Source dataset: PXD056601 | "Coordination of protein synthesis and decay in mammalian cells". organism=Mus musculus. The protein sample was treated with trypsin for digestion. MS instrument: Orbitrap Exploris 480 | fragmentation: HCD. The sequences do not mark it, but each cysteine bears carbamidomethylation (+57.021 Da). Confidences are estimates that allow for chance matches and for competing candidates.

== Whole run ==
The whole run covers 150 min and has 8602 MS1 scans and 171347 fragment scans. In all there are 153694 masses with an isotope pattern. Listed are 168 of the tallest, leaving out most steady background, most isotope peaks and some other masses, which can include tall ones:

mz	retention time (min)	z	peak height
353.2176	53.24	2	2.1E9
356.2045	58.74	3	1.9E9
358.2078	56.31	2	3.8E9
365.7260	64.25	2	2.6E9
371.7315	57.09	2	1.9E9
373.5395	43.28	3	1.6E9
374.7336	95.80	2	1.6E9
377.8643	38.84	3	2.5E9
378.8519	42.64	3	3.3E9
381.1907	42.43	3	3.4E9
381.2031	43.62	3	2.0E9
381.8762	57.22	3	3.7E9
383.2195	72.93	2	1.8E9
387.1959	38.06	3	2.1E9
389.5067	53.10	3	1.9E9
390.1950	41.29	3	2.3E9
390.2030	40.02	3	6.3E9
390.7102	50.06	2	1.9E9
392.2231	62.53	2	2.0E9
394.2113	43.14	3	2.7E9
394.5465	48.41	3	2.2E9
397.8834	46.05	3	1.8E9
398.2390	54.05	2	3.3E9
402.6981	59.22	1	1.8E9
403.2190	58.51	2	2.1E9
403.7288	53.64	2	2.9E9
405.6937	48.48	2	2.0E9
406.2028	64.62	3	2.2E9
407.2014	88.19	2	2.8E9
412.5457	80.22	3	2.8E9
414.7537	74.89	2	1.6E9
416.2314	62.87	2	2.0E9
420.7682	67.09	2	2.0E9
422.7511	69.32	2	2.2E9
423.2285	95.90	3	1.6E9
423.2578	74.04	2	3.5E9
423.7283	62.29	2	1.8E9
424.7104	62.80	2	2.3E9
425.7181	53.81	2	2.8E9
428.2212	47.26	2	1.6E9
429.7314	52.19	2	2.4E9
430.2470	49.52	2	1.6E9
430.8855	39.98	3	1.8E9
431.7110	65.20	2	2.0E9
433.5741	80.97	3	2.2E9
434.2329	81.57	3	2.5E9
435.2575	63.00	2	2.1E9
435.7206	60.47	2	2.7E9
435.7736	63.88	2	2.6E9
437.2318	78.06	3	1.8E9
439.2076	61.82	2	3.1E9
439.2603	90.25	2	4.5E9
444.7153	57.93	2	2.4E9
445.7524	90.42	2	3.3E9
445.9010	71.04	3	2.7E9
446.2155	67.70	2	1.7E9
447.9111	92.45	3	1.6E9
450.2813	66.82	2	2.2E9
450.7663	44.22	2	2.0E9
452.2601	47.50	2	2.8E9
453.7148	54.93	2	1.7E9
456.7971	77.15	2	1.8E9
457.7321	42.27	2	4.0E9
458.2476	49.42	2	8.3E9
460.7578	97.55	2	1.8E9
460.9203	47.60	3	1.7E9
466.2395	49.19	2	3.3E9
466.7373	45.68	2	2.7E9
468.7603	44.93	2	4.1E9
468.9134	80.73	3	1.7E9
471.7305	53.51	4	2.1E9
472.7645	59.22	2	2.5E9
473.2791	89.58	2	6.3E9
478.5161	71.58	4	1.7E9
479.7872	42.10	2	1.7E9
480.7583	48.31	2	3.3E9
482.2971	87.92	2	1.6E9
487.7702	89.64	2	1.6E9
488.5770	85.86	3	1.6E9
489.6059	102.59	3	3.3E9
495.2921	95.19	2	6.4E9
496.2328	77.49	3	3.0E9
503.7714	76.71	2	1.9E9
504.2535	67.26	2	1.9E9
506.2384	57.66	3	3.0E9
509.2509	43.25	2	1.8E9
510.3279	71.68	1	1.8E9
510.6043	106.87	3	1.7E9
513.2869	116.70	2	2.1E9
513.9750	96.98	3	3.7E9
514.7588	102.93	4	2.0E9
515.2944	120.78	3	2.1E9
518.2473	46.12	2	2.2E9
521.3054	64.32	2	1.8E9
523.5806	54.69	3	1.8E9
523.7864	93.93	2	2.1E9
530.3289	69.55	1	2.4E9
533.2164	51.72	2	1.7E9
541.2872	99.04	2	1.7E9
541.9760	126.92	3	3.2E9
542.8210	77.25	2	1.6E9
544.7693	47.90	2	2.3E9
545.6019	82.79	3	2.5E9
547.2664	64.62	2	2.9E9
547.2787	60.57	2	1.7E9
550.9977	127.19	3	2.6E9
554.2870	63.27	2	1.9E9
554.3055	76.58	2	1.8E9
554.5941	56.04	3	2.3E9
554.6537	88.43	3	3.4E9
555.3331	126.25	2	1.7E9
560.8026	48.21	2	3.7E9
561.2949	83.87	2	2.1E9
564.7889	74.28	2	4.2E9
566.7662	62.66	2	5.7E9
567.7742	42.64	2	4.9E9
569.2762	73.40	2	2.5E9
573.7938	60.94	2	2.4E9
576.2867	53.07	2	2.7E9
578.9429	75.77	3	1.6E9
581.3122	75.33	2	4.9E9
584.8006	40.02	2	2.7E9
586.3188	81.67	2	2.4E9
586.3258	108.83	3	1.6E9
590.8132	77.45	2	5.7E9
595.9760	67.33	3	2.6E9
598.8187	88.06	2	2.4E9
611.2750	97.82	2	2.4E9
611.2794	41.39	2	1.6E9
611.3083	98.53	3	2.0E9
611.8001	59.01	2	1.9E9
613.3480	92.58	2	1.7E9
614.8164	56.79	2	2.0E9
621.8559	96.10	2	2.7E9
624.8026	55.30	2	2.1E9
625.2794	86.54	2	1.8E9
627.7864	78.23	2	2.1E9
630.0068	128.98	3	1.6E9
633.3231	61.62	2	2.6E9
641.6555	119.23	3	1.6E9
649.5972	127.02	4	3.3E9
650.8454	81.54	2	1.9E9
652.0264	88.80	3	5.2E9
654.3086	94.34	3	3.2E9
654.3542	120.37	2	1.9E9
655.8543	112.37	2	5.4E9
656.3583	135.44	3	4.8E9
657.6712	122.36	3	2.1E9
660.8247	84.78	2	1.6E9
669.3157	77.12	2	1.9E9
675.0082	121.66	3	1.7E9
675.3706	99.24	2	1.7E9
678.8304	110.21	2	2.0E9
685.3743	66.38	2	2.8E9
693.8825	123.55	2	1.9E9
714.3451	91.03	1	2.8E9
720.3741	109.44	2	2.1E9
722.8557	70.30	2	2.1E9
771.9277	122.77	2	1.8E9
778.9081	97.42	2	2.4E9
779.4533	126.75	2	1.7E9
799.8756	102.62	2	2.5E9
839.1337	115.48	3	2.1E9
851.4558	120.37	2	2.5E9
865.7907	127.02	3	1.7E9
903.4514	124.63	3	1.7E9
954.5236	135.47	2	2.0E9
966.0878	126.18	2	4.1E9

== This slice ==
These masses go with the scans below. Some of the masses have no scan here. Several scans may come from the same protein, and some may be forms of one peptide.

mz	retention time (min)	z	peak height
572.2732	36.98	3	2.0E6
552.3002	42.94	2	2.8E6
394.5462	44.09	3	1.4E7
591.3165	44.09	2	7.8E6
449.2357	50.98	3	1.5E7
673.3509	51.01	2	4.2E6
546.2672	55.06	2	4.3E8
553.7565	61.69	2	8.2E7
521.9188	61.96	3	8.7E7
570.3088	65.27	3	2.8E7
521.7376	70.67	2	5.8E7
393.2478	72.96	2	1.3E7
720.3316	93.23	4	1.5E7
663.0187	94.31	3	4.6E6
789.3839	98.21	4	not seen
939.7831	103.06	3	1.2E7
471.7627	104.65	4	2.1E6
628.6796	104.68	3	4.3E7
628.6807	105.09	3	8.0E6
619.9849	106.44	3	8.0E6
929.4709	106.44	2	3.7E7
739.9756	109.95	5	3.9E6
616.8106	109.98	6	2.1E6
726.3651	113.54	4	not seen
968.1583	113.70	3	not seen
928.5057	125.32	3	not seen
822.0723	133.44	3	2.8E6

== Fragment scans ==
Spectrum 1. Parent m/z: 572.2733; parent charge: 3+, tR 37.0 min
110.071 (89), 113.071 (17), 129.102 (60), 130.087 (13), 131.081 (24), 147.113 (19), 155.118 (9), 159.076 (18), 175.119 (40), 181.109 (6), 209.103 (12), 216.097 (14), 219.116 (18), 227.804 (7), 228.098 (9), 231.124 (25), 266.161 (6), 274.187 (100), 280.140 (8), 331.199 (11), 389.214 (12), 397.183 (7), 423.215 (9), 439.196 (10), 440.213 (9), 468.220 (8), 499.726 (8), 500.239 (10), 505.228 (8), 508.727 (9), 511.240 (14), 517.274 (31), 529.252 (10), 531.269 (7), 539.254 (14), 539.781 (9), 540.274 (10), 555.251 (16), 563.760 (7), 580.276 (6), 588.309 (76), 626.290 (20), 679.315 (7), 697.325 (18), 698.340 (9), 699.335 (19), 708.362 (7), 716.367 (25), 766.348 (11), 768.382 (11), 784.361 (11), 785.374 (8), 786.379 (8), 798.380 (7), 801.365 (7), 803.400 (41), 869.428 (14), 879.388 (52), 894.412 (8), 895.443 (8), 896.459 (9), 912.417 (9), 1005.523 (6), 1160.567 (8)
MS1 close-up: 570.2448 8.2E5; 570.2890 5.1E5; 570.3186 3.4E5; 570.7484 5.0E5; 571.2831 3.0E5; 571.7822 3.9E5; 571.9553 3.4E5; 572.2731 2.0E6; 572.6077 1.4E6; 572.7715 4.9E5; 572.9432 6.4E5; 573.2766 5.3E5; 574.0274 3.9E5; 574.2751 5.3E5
Ion assignments: 175.119 [y1], 274.187 [y2], 389.214 [y3], 517.274 [y4], 588.309 [y5], 716.367 [y6], 803.400 [y7], 1160.567 [y11], 159.076 [b2], 555.251 [b6], 626.290 [b7], 697.325 [b8], 784.361 [b9], 912.417 [b10], 699.335 [y6-NH3], 786.379 [y7-NH3], 228.098 [b3-H2O], 679.315 [b8-H2O], 766.348 [b9-H2O], 894.412 [b10-H2O], 131.081 [a2], 181.109 [int(AH-CO)], 209.103 [int(AH)], 216.097 [int(SQ)], 280.140 [int(AHA)], 397.183 [int(STAH)], 110.071 [immonium H]
Interpretation: GTSTAHAASQSQAQDVR
Conf.: 99%
Source protein: Isocitrate dehydrogenase [NAD] subunit, mitochondrial (Idh3b, Q91VA7)

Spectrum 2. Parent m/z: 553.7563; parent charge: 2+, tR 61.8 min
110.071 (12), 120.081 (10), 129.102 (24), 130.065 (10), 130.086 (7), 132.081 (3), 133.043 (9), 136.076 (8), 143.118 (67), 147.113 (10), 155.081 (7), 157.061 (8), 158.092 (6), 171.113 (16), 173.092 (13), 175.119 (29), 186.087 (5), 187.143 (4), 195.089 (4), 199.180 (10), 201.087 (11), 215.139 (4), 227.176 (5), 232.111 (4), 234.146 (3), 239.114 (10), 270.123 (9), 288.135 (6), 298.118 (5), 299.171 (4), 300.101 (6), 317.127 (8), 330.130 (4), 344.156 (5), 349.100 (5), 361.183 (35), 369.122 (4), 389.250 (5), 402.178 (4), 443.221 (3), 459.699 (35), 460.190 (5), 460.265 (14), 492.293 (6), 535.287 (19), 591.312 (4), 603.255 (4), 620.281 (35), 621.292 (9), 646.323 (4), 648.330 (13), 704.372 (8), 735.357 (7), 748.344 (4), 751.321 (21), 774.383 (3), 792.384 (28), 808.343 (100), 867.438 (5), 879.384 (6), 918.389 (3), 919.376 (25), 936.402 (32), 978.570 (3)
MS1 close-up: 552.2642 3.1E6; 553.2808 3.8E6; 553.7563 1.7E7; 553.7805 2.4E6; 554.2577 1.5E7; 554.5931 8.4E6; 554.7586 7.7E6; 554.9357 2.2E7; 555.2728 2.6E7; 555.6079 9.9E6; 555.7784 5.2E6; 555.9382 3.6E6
Ion assignments: 175.119 [y1], 361.183 [y3], 620.281 [y5], 751.321 [y6], 808.343 [y7], 936.402 [y8], 171.113 [b2], 299.171 [b3], 158.092 [y1-NH3], 344.156 [y3-NH3], 443.221 [y4-NH3], 603.255 [y5-NH3], 918.389 [y8-H2O], 919.376 [y8-NH3], 459.699 [y8-H2O(2+)], 460.190 [y8-NH3(2+)], 143.118 [a2], 186.087 [int(QG)], 317.127 [int(QGM)], 349.100 [int(GMC)], 133.043 [immonium C(cam)]
Interpretation: GLQGMCVGER
Conf.: 99%
Source protein: Peptidyl-prolyl cis-trans isomerase FKBP10 (Fkbp10, Q61576)
Likely interfering peptide: EWGSGSDTLR (2+, m/z 554.26): 389.250 [y3], 591.312 [y5], 648.330 [y6], 735.357 [y7], 792.384 [y8]

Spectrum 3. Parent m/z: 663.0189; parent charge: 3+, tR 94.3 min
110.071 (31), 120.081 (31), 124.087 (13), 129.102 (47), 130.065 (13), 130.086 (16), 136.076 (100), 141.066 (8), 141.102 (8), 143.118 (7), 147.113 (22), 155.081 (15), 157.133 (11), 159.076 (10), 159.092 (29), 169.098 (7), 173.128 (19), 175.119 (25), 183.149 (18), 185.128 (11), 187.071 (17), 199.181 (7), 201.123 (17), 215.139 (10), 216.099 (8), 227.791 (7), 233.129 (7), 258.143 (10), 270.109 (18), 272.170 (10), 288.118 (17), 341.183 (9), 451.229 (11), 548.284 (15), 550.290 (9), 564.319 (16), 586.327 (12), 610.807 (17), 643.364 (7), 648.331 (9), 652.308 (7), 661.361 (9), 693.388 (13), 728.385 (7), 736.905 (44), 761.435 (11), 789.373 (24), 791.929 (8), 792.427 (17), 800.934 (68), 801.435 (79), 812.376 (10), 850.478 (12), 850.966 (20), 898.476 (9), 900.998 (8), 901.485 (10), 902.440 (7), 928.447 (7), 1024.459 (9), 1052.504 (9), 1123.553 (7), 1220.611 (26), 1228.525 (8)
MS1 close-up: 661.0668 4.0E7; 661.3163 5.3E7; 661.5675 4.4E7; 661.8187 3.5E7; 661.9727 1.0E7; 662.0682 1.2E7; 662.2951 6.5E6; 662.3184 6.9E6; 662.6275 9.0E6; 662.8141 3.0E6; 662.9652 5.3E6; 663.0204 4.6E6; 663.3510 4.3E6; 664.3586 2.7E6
Ion assignments: 175.119 [y1], 272.170 [y2], 789.373 [y6], 586.327 [y9(2+)], 693.388 [y11(2+)], 736.905 [y12(2+)], 800.934 [y13(2+)], 850.478 [y14(2+)], 900.998 [y15(2+)], 187.071 [b2], 288.118 [b3], 928.447 [y7-NH3], 728.385 [y12-NH3(2+)], 791.929 [y13-H2O(2+)], 792.427 [y13-NH3(2+)], 270.109 [b3-H2O], 159.076 [a2], 136.076 [immonium Y], 801.435 [y13(2+) 13C]
Interpretation: ADTVQSTILLRPPYCPR
Conf.: 99%
Source protein: Peptidyl-prolyl cis-trans isomerase FKBP10 (Fkbp10, Q61576)

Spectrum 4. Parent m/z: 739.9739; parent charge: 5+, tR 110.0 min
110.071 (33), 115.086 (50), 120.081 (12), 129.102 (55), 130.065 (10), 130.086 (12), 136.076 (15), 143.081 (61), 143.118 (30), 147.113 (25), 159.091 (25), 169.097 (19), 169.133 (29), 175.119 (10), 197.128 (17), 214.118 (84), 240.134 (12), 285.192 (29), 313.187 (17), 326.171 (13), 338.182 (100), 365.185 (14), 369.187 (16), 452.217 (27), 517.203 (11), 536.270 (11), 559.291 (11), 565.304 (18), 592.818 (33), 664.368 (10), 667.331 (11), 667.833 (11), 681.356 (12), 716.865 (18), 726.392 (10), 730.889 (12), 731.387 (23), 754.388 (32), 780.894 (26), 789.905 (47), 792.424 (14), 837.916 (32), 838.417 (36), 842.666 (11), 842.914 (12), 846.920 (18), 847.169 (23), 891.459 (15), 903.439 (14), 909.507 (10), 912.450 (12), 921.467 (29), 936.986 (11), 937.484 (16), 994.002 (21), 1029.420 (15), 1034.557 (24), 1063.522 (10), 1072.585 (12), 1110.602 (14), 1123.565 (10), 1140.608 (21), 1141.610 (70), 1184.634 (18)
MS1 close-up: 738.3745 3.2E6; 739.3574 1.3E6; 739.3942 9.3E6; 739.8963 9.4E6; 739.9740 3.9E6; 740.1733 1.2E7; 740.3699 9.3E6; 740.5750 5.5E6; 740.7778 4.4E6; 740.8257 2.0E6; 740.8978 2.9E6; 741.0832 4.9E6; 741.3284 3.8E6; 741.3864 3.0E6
Ion assignments: 147.113 [y1], 365.185 [y3], 452.217 [y4], 565.304 [y5], 664.368 [y6], 792.424 [y7], 921.467 [y8], 1034.557 [y9], 754.388 [y13(2+)], 789.905 [y14(2+)], 912.450 [y16(2+)], 143.081 [b2], 214.118 [b3], 313.187 [b4], 936.986 [b17(2+)], 994.002 [b18(2+)], 129.102 [y1-H2O], 130.086 [y1-NH3], 780.894 [y14-H2O(2+)], 846.920 [y15-NH3(2+)], 903.439 [y16-H2O(2+)], 115.086 [a2], 285.192 [a4], 169.133 [int(VP-CO)], 197.128 [int(VP)], 326.171 [int(PVE)], 338.182 [int(HLS)], 110.071 [immonium H], 120.081 [immonium F], 937.484 [b17(2+) 13C]
Interpretation: AAAVPVEFKEHHLSEVQNMASEEKLEQVLSSMK
Conf.: 90%
Source protein: Isocitrate dehydrogenase [NAD] subunit, mitochondrial (Idh3b, Q91VA7)
Likely interfering peptide: KPEDWDEEMDGEWEPPVIQNPEYK (4+, m/z 740.83): 536.270 [y4], 891.459 [y7], 1029.420 [b8], 1184.634 [y10]

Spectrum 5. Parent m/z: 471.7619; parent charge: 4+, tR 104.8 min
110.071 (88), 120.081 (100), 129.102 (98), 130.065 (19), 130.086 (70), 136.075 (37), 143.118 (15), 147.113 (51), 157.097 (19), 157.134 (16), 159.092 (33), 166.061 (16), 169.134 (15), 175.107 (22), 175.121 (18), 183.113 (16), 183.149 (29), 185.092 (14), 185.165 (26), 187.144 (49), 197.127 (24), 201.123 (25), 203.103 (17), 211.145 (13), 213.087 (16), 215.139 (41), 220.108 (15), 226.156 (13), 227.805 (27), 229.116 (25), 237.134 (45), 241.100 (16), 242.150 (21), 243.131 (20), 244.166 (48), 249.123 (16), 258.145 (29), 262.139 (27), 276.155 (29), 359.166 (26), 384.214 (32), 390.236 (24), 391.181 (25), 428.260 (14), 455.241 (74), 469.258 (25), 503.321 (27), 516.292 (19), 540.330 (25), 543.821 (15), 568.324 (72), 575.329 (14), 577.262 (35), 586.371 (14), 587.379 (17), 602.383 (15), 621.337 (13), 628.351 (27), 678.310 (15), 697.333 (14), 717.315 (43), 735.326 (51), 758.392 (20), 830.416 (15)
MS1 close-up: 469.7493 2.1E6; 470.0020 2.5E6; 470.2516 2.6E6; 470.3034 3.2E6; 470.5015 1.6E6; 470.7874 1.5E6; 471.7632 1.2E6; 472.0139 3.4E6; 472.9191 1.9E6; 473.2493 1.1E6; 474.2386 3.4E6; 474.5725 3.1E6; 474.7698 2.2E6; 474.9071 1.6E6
Ion assignments: 147.113 [y1], 262.139 [y2], 390.236 [y3], 503.321 [y4], 602.383 [y5], 628.351 [y11(2+)], 203.103 [b2], 129.102 [y1-H2O], 130.086 [y1-NH3], 185.092 [b2-H2O], 175.107 [a2], 110.071 [immonium H]
Interpretation: TTIEAIHGLMSQVIKDK
Conf.: 90%
Source protein: COP9 signalosome complex subunit 5 (Cops5, O35864)
Likely interfering peptide: VHFALLGTWDEK (3+, m/z 472.58): 237.134 [b2], 276.155 [y2], 391.181 [y3], 455.241 [b4], 568.324 [b5], 577.262 [y4], 678.310 [y5], 735.326 [y6]

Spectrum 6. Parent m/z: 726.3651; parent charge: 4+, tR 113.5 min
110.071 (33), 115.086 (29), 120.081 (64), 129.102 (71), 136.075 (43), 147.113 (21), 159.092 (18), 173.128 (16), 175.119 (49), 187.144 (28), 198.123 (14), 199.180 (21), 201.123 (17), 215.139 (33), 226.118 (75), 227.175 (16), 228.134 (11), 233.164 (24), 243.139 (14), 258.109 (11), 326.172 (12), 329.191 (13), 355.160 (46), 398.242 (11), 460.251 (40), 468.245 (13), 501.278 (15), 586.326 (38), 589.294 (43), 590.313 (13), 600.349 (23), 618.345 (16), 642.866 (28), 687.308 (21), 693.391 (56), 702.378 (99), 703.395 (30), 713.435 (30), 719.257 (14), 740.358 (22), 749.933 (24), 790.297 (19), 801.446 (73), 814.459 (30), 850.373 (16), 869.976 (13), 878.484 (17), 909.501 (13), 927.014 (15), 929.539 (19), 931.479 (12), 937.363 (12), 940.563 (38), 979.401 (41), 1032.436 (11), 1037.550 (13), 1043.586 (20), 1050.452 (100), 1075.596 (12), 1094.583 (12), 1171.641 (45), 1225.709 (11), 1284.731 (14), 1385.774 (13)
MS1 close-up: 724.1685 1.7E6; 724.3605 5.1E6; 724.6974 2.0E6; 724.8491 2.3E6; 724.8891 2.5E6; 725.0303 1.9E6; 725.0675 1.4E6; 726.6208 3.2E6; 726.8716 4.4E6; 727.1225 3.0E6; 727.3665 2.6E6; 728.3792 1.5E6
Ion assignments: 175.119 [y1], 460.251 [y4], 589.294 [y5], 702.378 [y6], 801.446 [y7], 929.539 [y8], 1043.586 [y9], 1171.641 [y11], 586.326 [y11(2+)], 1284.731 [y12], 642.866 [y12(2+)], 1385.774 [y13], 693.391 [y13(2+)], 749.933 [y14(2+)], 814.459 [y15(2+)], 878.484 [y16(2+)], 927.014 [y17(2+)], 618.345 [y17(3+)], 687.308 [b6], 850.373 [b7], 1050.452 [b9], 869.976 [y16-NH3(2+)], 1032.436 [b9-H2O], 233.164 [a2], 187.144 [int(IT-CO)], 198.123 [int(PQ-CO)], 215.139 [int(IT)], 226.118 [int(PQ)], 258.109 [int(QE)], 355.160 [int(PQE)], 468.245 [int(PQEI)], 110.071 [immonium H], 120.081 [immonium F], 136.075 [immonium Y]
Interpretation: LFSSHDYEAPQEITLGANKVIEGLDR
Conf.: 90%
Source protein: Peptidyl-prolyl cis-trans isomerase FKBP10 (Fkbp10, Q61576)
Likely interfering peptide: LLNGINIIVATPGR (2+, m/z 725.94): 227.175 [b2], 329.191 [y3], 398.242 [b4], 501.278 [y5], 600.349 [y6], 713.435 [y7], 940.563 [y9]

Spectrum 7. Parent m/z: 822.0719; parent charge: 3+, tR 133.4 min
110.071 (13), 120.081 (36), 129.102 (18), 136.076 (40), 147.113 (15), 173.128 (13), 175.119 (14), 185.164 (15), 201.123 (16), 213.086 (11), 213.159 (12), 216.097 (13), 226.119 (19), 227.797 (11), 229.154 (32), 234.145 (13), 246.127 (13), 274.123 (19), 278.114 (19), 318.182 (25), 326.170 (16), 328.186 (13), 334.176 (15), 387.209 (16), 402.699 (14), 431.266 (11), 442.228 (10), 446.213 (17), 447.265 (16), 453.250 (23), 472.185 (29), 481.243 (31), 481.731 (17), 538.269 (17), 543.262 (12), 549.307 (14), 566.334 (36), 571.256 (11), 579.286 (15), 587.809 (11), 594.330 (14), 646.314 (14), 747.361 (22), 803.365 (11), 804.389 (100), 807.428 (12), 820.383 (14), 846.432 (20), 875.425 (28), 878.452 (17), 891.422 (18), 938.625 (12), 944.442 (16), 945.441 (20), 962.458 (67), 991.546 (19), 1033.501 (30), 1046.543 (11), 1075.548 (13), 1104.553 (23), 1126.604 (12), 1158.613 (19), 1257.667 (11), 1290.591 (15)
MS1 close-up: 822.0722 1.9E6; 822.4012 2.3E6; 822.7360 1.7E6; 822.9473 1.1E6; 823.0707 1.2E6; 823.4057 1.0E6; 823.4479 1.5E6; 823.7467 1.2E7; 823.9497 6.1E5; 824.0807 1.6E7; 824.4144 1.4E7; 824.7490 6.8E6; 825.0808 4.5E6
Ion assignments: 147.113 [y1], 234.145 [y2], 579.286 [y5], 804.389 [y7], 402.699 [y7(2+)], 875.425 [y8], 481.731 [y9(2+)], 1033.501 [y10], 1290.591 [y13], 278.114 [b2], 820.383 [b8], 891.422 [b9], 962.458 [b10], 1075.548 [b11], 129.102 [y1-H2O], 803.365 [b8-NH3], 944.442 [b10-H2O], 945.441 [b10-NH3], 328.186 [int(LVD)], 472.185 [int(PQMD)], 571.256 [int(PQMDV)], 136.076 [immonium Y]
Interpretation: YNTAADALAALVDAAASAPQMDVSK
Conf.: 99%
Source protein: Nuclear receptor corepressor 1 (Ncor1, Q60974)

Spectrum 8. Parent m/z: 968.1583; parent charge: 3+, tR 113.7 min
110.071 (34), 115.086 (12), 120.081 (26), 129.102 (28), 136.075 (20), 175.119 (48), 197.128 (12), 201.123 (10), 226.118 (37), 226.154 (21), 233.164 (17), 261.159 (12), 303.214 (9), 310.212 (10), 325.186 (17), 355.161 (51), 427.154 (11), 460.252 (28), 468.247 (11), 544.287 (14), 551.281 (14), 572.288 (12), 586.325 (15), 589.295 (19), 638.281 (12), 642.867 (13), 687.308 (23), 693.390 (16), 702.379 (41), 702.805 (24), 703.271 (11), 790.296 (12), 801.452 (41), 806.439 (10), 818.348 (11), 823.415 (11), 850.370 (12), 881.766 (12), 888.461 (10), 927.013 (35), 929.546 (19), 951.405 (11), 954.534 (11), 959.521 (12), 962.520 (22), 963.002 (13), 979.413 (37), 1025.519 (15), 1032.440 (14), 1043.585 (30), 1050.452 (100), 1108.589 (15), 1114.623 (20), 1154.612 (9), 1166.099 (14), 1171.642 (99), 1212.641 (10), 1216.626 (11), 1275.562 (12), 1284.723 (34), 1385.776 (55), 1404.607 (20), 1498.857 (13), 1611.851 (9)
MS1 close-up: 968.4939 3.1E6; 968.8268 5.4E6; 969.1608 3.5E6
Same neutral mass as scan 6, at another charge and at about the same time. Recurring here: that scan's y9, y11, y11(2+), y12, y12(2+), y13, y13(2+) and y17(2+).
Ion assignments: 175.119 [y1], 460.252 [y4], 589.295 [y5], 702.379 [y6], 801.452 [y7], 929.546 [y8], 1043.585 [y9], 1114.623 [y10], 1171.642 [y11], 586.325 [y11(2+)], 1284.723 [y12], 642.867 [y12(2+)], 1385.776 [y13], 693.390 [y13(2+)], 1498.857 [y14], 927.013 [y17(2+)], 962.520 [y18(2+)], 1108.589 [y20(2+)], 1166.099 [y21(2+)], 261.159 [b2], 572.288 [b5], 687.308 [b6], 850.370 [b7], 979.413 [b8], 1050.452 [b9], 1275.562 [b11], 638.281 [b11(2+)], 1404.607 [b12], 702.805 [b12(2+)], 1154.612 [y11-NH3], 1032.440 [b9-H2O], 233.164 [a2], 544.287 [a5], 226.118 [int(PQ)], 355.161 [int(PQE)], 427.154 [int(SSHD)], 468.247 [int(PQEI)], 110.071 [immonium H], 120.081 [immonium F], 136.075 [immonium Y]
Interpretation: LFSSHDYEAPQEITLGANKVIEGLDR
Conf.: 99%
Source protein: Peptidyl-prolyl cis-trans isomerase FKBP10 (Fkbp10, Q61576)

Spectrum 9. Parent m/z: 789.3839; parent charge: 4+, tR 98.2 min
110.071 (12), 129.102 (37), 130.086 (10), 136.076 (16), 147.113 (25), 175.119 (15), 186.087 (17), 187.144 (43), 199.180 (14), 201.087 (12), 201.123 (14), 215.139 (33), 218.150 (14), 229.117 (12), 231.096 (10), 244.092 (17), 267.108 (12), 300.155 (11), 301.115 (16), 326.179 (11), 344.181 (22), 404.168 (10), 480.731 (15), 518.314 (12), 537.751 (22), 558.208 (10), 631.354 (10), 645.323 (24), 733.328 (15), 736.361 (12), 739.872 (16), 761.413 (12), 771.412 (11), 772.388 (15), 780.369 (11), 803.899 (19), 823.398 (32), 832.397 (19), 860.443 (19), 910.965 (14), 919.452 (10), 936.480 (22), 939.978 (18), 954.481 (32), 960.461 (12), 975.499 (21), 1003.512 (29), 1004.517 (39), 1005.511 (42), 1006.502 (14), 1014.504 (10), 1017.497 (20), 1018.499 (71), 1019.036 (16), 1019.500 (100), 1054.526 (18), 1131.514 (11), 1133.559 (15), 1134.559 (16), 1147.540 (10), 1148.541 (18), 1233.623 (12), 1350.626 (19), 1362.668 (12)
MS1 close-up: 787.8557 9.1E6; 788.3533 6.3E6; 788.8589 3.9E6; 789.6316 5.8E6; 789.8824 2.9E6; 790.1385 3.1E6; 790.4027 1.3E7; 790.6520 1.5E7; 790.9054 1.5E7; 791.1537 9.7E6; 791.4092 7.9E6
Ion assignments: 147.113 [y1], 736.361 [y6], 823.398 [y7], 936.480 [y8], 939.978 [y16(2+)], 975.499 [y17(2+)], 267.108 [b2], 404.168 [b3], 733.328 [b6], 832.397 [b7], 960.461 [b8], 480.731 [b8(2+)], 537.751 [b9(2+)], 129.102 [y1-H2O], 130.086 [y1-NH3], 919.452 [y8-NH3], 110.071 [immonium H]
Interpretation: EHHLSEVQNMASEEKLEQVLSSMKENK
Conf.: 90%
Source protein: Isocitrate dehydrogenase [NAD] subunit, mitochondrial (Idh3b, Q91VA7)

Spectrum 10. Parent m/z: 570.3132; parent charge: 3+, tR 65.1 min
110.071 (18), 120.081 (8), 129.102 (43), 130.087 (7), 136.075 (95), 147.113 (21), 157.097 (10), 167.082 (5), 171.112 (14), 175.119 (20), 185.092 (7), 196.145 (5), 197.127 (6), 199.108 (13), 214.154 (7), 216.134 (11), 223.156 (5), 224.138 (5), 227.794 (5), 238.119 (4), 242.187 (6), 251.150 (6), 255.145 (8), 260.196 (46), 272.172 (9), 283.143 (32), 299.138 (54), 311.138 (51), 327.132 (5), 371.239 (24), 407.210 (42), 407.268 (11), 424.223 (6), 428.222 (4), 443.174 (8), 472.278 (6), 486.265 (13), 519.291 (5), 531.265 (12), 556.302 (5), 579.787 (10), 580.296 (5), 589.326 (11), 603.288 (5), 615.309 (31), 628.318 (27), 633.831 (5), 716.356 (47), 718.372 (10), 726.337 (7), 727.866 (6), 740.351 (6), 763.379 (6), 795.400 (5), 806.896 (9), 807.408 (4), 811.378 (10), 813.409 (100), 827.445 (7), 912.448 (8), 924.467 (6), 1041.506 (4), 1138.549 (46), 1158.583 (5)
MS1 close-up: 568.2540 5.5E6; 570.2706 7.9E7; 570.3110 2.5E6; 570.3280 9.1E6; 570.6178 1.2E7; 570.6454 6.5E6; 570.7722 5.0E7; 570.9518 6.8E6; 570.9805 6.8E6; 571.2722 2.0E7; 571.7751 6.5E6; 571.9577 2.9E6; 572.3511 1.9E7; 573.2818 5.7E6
Ion assignments: 175.119 [y1], 603.288 [y6], 740.351 [y7], 811.378 [y8], 924.467 [y9], 531.265 [y10(2+)], 1158.583 [y11], 579.787 [y11(2+)], 628.318 [y12(2+)], 224.138 [b2-H2O], 214.154 [a2], 110.071 [immonium H]
Interpretation: QLIVPPHLAHGENGAR
Conf.: 90%
Source protein: Peptidyl-prolyl cis-trans isomerase FKBP10 (Fkbp10, Q61576)
Likely interfering peptide: YYPTEDVPR (2+, m/z 570.27): 272.172 [y2], 327.132 [b2], 371.239 [y3], 486.265 [y4], 615.309 [y5], 716.356 [y6], 813.409 [y7]

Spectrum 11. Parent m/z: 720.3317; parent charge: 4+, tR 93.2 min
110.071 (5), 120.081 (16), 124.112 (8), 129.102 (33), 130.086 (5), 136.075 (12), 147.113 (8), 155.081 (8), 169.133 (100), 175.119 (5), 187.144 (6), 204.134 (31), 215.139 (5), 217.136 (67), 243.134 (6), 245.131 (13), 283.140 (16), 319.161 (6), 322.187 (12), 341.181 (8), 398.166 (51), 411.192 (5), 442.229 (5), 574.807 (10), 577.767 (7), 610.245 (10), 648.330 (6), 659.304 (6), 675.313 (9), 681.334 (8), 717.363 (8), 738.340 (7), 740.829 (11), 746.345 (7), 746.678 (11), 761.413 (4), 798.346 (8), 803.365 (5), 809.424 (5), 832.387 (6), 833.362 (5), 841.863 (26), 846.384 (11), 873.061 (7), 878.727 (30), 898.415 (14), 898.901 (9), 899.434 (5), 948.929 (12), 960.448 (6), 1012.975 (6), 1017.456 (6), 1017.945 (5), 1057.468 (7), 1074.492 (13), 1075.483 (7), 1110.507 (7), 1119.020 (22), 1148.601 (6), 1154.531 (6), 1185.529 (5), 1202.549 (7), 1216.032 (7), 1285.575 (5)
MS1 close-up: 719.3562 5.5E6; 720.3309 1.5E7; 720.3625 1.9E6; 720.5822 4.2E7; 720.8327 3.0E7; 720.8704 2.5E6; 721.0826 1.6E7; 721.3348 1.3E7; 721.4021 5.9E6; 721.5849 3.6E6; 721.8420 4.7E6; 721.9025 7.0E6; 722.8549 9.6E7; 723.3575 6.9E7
Ion assignments: 147.113 [y1], 204.134 [y2], 319.161 [y3], 717.363 [y6], 832.387 [y7], 960.448 [y8], 1074.492 [y9], 1202.549 [y10], 675.313 [y11(2+)], 740.829 [y12(2+)], 798.346 [y13(2+)], 841.863 [y14(2+)], 948.929 [y16(2+)], 1012.975 [y17(2+)], 1119.020 [y19(2+)], 746.345 [y19(3+)], 846.384 [y22(3+)], 878.727 [y23(3+)], 659.304 [y23(4+)], 245.131 [b2], 129.102 [y1-H2O], 130.086 [y1-NH3], 1057.468 [y9-NH3], 1185.529 [y10-NH3], 1110.507 [y19-NH3(2+)], 217.136 [a2], 155.081 [int(PG)], 187.144 [int(TI-CO)], 215.139 [int(TI)], 283.140 [int(PGQ)], 341.181 [int(PDK)], 398.166 [int(PGQD)], 442.229 [int(PDKT)], 610.245 [int(PGQDPD)], 120.081 [immonium F], 746.678 [y19(3+) 13C]
Interpretation: LMPGQDPDKTISDMFQNQDRNQDGK
Conf.: 99%
Source protein: Peptidyl-prolyl cis-trans isomerase FKBP10 (Fkbp10, Q61576)

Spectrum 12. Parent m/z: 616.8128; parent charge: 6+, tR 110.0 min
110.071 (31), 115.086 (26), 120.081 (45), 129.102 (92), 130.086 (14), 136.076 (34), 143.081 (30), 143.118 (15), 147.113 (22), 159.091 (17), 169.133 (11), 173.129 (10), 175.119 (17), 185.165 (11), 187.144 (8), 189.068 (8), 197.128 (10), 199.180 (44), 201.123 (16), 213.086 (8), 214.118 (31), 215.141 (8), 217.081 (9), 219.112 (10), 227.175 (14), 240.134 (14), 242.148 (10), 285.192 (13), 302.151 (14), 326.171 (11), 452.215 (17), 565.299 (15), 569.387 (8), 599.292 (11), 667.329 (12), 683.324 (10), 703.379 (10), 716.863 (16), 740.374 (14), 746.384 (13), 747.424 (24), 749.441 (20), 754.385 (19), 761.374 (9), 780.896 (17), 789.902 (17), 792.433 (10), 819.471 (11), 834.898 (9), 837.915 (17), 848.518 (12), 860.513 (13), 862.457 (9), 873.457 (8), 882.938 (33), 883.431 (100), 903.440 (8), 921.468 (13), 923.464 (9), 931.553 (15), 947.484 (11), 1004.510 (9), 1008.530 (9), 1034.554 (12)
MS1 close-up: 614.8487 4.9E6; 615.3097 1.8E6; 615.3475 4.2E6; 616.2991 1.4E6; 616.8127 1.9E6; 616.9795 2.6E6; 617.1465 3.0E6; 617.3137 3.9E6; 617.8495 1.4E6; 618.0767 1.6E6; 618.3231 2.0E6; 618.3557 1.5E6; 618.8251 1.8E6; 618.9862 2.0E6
Same neutral mass as scan 4, at another charge and at about the same time. The peaks in common include that scan's y1, y4, y5, y7, y8, y9, y13(2+) and y14(2+).
Ion assignments: 147.113 [y1], 452.215 [y4], 565.299 [y5], 792.433 [y7], 921.468 [y8], 1034.554 [y9], 754.385 [y13(2+)], 789.902 [y14(2+)], 143.081 [b2], 214.118 [b3], 129.102 [y1-H2O], 130.086 [y1-NH3], 780.896 [y14-H2O(2+)], 903.440 [y16-H2O(2+)], 115.086 [a2], 242.148 [int(AAV)], 326.171 [int(PVE)], 110.071 [immonium H], 120.081 [immonium F]
Interpretation: AAAVPVEFKEHHLSEVQNMASEEKLEQVLSSMK
Conf.: 90%
Source protein: Isocitrate dehydrogenase [NAD] subunit, mitochondrial (Idh3b, Q91VA7)

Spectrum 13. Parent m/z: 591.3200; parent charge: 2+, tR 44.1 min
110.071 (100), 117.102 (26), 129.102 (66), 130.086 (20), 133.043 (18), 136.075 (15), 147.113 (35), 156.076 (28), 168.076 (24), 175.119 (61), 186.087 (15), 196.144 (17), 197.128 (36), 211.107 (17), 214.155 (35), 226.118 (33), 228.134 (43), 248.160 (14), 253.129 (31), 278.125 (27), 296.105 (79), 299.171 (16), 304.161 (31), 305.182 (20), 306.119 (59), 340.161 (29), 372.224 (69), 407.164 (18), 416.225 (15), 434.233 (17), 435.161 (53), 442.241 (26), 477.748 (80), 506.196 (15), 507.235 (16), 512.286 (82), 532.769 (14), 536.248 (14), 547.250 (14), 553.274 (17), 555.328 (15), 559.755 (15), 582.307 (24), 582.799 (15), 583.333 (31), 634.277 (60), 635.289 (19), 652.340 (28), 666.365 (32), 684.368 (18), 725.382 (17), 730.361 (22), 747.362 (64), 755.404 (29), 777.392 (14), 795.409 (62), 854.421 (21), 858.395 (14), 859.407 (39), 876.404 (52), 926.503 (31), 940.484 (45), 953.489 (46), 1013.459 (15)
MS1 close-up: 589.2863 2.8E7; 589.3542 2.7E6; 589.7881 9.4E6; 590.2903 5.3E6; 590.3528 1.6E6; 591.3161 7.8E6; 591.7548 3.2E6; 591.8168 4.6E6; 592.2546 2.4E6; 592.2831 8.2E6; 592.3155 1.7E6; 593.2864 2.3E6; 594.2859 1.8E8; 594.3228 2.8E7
Ion assignments: 147.113 [y1], 305.182 [y3], 442.241 [y4], 555.328 [y5], 684.368 [y6], 755.404 [y7], 940.484 [y9], 299.171 [b3], 129.102 [y1-H2O], 130.086 [y1-NH3], 214.155 [a2], 582.307 [prec-H2O(2+)], 582.799 [prec-NH3(2+)], 110.071 [immonium H]
Interpretation: QLGQAEIHSAK
Conf.: 90%
Source protein: Membrane-associated guanylate kinase, WW and PDZ domain-containing protein 3 (Magi3, Q9EQJ9)

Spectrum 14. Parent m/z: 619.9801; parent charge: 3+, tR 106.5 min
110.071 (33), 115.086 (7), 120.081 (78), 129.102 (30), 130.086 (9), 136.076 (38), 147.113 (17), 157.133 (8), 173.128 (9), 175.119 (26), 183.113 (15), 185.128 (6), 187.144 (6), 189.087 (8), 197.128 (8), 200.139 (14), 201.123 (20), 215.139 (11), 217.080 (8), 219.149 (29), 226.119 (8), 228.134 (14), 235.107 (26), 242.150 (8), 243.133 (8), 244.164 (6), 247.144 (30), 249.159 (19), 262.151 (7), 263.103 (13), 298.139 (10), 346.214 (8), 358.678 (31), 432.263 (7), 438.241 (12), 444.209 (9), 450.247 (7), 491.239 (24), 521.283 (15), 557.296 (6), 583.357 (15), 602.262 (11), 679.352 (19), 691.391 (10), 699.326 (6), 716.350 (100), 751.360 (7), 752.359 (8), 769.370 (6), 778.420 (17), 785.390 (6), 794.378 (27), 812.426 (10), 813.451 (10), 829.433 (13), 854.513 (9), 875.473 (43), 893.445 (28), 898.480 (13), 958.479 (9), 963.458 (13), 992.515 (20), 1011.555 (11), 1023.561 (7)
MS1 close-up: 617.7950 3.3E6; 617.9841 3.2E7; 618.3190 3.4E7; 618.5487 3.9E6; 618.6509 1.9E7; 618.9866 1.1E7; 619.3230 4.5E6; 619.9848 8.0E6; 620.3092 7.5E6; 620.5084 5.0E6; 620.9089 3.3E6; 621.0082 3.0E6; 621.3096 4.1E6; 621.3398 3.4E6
Ion assignments: 175.119 [y1], 491.239 [y4], 716.350 [y6], 358.678 [y6(2+)], 829.433 [y7], 958.479 [y8], 217.080 [b2], 444.209 [b4], 557.296 [b5], 699.326 [y6-NH3], 812.426 [y14-H2O(2+)], 298.139 [b3-H2O], 769.370 [b7-H2O], 189.087 [a2]
Interpretation: DTVQLETLELPQGCVR
Conf.: 90%
Source protein: Peptidyl-prolyl cis-trans isomerase FKBP10 (Fkbp10, Q61576)
Likely interfering peptide: DFTPSGIAGAFR (2+, m/z 619.81): 263.103 [b2], 450.247 [y4], 521.283 [y5], 691.391 [y7], 778.420 [y8], 875.473 [y9]

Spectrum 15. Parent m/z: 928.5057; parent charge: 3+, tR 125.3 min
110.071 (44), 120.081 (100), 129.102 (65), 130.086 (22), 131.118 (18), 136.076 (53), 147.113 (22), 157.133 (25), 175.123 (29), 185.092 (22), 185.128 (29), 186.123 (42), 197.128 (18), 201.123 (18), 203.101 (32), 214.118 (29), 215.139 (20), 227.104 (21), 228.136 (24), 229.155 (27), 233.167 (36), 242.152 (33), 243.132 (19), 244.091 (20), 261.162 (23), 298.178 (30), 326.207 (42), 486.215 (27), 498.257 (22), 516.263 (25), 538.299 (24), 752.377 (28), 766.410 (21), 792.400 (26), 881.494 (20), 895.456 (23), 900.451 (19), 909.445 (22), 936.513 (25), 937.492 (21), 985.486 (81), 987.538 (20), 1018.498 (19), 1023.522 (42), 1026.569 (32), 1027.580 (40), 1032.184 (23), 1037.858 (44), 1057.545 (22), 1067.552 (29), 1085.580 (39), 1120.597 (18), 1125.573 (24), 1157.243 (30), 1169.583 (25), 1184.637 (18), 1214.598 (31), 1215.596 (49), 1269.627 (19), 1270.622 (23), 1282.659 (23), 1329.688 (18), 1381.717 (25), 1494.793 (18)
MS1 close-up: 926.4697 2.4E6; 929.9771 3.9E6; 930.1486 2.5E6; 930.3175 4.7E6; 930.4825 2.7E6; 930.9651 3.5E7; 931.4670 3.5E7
Ion assignments: 203.101 [b2], 516.263 [b5], 766.410 [b7], 936.513 [b9], 1067.552 [b10], 1282.659 [b12], 1381.717 [b13], 1494.793 [b14], 1120.597 [b20(2+)], 1184.637 [b21(2+)], 185.092 [b2-H2O], 298.178 [b3-H2O], 498.257 [b5-H2O], 110.071 [immonium H], 120.081 [immonium F]
Interpretation: TTIEAIHGLMSQVIKDKLFNQINVA
Conf.: 90%
Source protein: COP9 signalosome complex subunit 5 (Cops5, O35864)

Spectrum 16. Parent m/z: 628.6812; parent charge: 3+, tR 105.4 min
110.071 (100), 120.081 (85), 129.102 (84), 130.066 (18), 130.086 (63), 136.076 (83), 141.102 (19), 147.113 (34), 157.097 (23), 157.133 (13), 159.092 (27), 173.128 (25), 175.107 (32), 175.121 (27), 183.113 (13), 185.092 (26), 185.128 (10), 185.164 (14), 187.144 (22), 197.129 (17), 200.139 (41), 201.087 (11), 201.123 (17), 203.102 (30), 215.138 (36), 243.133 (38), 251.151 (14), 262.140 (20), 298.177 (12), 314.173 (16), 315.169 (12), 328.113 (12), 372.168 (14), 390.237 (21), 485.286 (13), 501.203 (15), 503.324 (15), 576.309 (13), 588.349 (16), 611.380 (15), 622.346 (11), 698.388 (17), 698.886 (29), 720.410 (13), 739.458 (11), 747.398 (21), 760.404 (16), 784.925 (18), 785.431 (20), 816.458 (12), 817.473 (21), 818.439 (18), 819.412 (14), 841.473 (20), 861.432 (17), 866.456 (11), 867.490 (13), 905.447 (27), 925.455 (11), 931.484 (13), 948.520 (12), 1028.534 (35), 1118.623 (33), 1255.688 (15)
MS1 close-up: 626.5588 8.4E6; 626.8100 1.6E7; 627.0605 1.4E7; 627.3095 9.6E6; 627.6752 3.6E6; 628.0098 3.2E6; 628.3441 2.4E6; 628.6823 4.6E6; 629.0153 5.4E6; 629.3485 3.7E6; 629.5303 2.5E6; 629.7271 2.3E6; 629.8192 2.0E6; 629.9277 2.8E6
The same neutral mass as scan 5, in a different charge state. Shared peaks include that scan's b2, y1, y2, y3 and y4.
Ion assignments: 147.113 [y1], 262.140 [y2], 390.237 [y3], 503.324 [y4], 817.473 [y7], 948.520 [y8], 1118.623 [y10], 1255.688 [y11], 720.410 [y13(2+)], 784.925 [y14(2+)], 841.473 [y15(2+)], 203.102 [b2], 129.102 [y1-H2O], 130.086 [y1-NH3], 931.484 [y8-NH3], 185.092 [b2-H2O], 298.177 [b3-H2O], 175.107 [a2], 314.173 [int(IEA)], 315.169 [int(SQV)], 110.071 [immonium H], 785.431 [y14(2+) 13C]
Interpretation: TTIEAIHGLMSQVIKDK
Conf.: 99%
Source protein: COP9 signalosome complex subunit 5 (Cops5, O35864)

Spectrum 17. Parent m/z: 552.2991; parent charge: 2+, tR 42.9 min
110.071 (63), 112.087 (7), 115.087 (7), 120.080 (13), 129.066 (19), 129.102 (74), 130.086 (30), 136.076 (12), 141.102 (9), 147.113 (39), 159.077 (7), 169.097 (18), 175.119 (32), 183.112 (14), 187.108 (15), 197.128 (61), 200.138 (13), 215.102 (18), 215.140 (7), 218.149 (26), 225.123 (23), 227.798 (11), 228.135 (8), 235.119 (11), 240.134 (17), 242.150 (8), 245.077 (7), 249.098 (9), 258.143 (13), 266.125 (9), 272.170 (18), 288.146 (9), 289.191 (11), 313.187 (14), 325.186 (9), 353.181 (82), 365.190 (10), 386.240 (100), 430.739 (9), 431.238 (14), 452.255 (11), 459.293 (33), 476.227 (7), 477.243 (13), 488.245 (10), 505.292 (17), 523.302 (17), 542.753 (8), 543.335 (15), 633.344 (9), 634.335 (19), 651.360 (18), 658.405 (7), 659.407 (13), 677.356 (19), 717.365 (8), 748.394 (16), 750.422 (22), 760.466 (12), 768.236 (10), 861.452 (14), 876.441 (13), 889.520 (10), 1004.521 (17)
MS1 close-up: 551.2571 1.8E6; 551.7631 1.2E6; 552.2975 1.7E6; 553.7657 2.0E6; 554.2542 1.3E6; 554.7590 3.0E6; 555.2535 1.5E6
Ion assignments: 147.113 [y1], 459.293 [y4], 659.407 [y6], 760.466 [y7], 1004.521 [y9], 215.102 [b2], 129.102 [y1-H2O], 130.086 [y1-NH3], 187.108 [a2]
Interpretation: VDETSLPSKK
Conf.: 90%
Source protein: Membrane-associated guanylate kinase, WW and PDZ domain-containing protein 3 (Magi3, Q9EQJ9)

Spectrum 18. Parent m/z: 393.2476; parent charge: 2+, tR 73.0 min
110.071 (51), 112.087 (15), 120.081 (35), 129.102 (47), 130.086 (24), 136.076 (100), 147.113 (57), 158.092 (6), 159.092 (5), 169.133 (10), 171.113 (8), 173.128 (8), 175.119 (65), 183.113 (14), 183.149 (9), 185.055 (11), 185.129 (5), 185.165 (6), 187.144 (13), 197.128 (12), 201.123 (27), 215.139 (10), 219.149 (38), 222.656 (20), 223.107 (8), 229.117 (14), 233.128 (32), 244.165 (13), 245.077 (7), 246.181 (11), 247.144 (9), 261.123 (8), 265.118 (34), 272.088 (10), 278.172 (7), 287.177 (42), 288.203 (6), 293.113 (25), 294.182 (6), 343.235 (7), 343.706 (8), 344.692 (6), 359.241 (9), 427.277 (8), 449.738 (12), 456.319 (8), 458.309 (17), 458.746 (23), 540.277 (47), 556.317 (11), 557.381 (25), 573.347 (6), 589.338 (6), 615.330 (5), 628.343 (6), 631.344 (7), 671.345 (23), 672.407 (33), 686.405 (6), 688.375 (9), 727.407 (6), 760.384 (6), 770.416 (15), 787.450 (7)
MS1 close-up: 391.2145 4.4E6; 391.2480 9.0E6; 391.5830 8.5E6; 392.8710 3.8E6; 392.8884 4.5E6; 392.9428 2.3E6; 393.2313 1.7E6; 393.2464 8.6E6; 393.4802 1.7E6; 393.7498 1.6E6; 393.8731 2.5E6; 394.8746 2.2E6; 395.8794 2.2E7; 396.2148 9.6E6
Ion assignments: 175.119 [y1], 359.241 [y3], 458.309 [y4], 557.381 [y5], 672.407 [y6], 229.117 [b2], 158.092 [y1-NH3], 201.123 [a2], 112.087 [immonium R-NH3]
Interpretation: IDVVLAR
Conf.: 80%
Lower-ranked matches: IDGVLIR (5%)
The fragments do not clearly separate these candidates.
Source protein: PAS domain-containing serine/threonine-protein kinase (Pask, Q8CEE6), if the peptide is right

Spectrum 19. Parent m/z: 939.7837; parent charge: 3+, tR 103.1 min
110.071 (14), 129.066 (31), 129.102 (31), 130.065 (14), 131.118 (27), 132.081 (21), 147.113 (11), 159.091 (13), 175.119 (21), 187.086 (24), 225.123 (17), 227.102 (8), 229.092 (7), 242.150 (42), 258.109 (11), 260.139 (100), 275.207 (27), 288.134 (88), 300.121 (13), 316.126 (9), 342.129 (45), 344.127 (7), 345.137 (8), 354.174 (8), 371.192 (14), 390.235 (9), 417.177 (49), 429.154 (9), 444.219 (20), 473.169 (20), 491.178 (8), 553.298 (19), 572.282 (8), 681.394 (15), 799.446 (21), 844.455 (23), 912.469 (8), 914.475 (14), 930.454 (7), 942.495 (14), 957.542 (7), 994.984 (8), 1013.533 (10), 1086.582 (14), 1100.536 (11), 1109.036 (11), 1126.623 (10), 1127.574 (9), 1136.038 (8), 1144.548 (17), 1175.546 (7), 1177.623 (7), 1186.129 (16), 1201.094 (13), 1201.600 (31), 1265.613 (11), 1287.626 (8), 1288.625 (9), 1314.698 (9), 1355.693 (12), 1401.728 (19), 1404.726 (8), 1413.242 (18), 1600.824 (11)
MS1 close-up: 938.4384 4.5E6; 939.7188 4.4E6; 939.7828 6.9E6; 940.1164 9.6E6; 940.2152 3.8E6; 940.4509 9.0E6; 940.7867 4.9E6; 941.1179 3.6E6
Ion assignments: 147.113 [y1], 275.207 [y2], 390.235 [y3], 553.298 [y4], 681.394 [y5], 844.455 [y6], 957.542 [y7], 1086.582 [y8], 1201.600 [y9], 1314.698 [y10], 1401.728 [y11], 1600.824 [y13], 994.984 [y16(2+)], 1109.036 [y18(2+)], 1144.548 [y19(2+)], 1201.094 [y20(2+)], 1265.613 [y21(2+)], 288.134 [b2], 417.177 [b3], 129.102 [y1-H2O], 1136.038 [y19-NH3(2+)], 260.139 [a2], 229.092 [int(NN)], 258.109 [int(QE)], 159.091 [immonium W]
Interpretation: TWELANNMQEAQSIDEIYKYDKK
Conf.: 99%
Source protein: COP9 signalosome complex subunit 5 (Cops5, O35864)

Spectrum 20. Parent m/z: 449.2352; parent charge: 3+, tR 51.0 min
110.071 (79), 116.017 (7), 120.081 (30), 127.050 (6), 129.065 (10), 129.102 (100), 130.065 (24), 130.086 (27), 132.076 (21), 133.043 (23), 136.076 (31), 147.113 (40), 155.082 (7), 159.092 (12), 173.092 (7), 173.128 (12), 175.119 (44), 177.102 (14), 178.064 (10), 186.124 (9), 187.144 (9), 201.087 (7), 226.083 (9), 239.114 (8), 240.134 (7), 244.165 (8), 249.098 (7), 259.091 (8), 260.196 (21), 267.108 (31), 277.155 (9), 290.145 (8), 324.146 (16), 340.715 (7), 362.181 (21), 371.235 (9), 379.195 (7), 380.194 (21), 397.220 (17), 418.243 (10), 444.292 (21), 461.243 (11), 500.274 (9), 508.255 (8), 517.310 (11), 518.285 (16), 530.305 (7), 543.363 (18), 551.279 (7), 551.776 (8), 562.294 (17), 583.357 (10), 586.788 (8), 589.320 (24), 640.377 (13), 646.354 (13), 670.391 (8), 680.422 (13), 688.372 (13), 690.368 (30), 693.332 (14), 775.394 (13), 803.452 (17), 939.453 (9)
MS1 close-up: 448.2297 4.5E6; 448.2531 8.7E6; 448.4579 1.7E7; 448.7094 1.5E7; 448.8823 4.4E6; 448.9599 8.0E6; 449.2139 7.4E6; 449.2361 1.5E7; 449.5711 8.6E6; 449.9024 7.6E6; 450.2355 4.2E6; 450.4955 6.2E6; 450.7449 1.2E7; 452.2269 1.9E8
Ion assignments: 147.113 [y1], 260.196 [y2], 518.285 [y4], 589.320 [y5], 690.368 [y6], 803.452 [y7], 379.195 [b7(2+)], 129.102 [y1-H2O], 130.086 [y1-NH3], 500.274 [y4-H2O], 226.083 [b2-NH3], 939.453 [b9-H2O]
Interpretation: NQDGKITAEELK
Conf.: 99%
Source protein: Peptidyl-prolyl cis-trans isomerase FKBP10 (Fkbp10, Q61576)
Likely interfering peptide: HELQANCYEEVKDR (4+, m/z 448.46): 175.119 [y1], 267.108 [b2], 290.145 [y2], 380.194 [b3], 418.243 [y3], 508.255 [b4], 517.310 [y4], 646.354 [y5], 693.332 [b6], 775.394 [y6]

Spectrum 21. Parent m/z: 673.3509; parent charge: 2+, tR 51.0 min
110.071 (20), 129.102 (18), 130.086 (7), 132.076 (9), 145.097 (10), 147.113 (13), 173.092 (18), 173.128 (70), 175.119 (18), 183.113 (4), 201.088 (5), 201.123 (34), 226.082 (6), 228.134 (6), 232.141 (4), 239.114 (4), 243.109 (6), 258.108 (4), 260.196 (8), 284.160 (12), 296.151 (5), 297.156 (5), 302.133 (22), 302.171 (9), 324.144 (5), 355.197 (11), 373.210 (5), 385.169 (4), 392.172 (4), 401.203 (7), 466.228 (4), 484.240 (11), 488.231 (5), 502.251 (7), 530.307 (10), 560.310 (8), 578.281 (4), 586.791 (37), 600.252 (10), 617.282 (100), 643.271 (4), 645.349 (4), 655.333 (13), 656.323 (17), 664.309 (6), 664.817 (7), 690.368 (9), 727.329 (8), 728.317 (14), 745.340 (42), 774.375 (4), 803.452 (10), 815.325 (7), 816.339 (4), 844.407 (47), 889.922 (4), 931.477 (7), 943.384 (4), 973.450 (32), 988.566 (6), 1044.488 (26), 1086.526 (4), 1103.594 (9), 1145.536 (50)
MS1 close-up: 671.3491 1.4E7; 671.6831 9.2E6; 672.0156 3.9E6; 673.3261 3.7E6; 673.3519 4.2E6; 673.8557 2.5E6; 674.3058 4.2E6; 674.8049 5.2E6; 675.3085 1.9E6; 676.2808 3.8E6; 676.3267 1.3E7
The same neutral mass as scan 20, in a different charge state and at about the same time. Shared peaks include scan 20's y1, y2, y6 and y7.
Ion assignments: 147.113 [y1], 260.196 [y2], 690.368 [y6], 803.452 [y7], 988.566 [y9], 1103.594 [y10], 243.109 [b2], 129.102 [y1-H2O], 130.086 [y1-NH3], 226.082 [b2-NH3]
Interpretation: NQDGKITAEELK
Conf.: 90%
Source protein: Peptidyl-prolyl cis-trans isomerase FKBP10 (Fkbp10, Q61576)
Likely interfering peptide: TVTAEVQPQCGR (2+, m/z 673.33): 175.119 [y1], 201.123 [b2], 232.141 [y2], 302.171 [b3], 373.210 [b4], 392.172 [y3], 502.251 [b5], 617.282 [y5], 745.340 [y6], 844.407 [y7], 973.450 [y8], 1044.488 [y9], 1145.536 [y10]

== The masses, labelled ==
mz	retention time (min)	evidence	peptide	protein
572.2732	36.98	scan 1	GTSTAHAASQSQAQDVR	Idh3b
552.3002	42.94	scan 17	VDETSLPSKK	Magi3
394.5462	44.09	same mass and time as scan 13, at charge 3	QLGQAEIHSAK	Magi3
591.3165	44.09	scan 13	QLGQAEIHSAK	Magi3
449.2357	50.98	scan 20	NQDGKITAEELK	Fkbp10
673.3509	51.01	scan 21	NQDGKITAEELK	Fkbp10
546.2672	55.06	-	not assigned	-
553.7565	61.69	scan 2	GLQGMCVGER	Fkbp10
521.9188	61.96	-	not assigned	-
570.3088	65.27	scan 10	QLIVPPHLAHGENGAR	Fkbp10
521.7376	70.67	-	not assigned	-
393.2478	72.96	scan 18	IDVVLAR (uncertain)	Pask, if the peptide is right
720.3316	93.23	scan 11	LMPGQDPDKTISDMFQNQDRNQDGK	Fkbp10
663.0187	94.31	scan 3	ADTVQSTILLRPPYCPR	Fkbp10
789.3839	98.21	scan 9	EHHLSEVQNMASEEKLEQVLSSMKENK	Idh3b
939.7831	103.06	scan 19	TWELANNMQEAQSIDEIYKYDKK	Cops5
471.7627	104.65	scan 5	TTIEAIHGLMSQVIKDK	Cops5
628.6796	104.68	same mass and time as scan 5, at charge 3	TTIEAIHGLMSQVIKDK	Cops5
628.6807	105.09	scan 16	TTIEAIHGLMSQVIKDK	Cops5
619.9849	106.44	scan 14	DTVQLETLELPQGCVR	Fkbp10
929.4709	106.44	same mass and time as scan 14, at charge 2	DTVQLETLELPQGCVR	Fkbp10
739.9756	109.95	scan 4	AAAVPVEFKEHHLSEVQNMASEEKLEQVLSSMK	Idh3b
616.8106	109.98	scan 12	AAAVPVEFKEHHLSEVQNMASEEKLEQVLSSMK	Idh3b
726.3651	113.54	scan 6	LFSSHDYEAPQEITLGANKVIEGLDR	Fkbp10
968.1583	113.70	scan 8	LFSSHDYEAPQEITLGANKVIEGLDR	Fkbp10
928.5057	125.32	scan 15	TTIEAIHGLMSQVIKDKLFNQINVA	Cops5
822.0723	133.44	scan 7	YNTAADALAALVDAAASAPQMDVSK	Ncor1

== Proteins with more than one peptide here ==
- Scans 1, 4, 9 and 12: 3 peptides of Isocitrate dehydrogenase [NAD] subunit, mitochondrial (Idh3b, Q91VA7). These scans cover residues 27-43 and 72-107 of its 384 residues.
- Scans 2, 3, 6, 8, 10, 11, 14, 20 and 21: 7 peptides of Peptidyl-prolyl cis-trans isomerase FKBP10 (Fkbp10, Q61576). These scans cover residues 152-168, 265-280, 415-450, 452-467 and 536-567 of its 581 residues.
- Scans 5, 15, 16 and 19: 3 peptides of COP9 signalosome complex subunit 5 (Cops5, O35864). These scans cover residues 12-34 and 310-334 of its 334 residues.
- Scans 13 and 17: 2 peptides of Membrane-associated guanylate kinase, WW and PDZ domain-containing protein 3 (Magi3, Q9EQJ9). These scans cover residues 382-392 and 1359-1368 of its 1476 residues.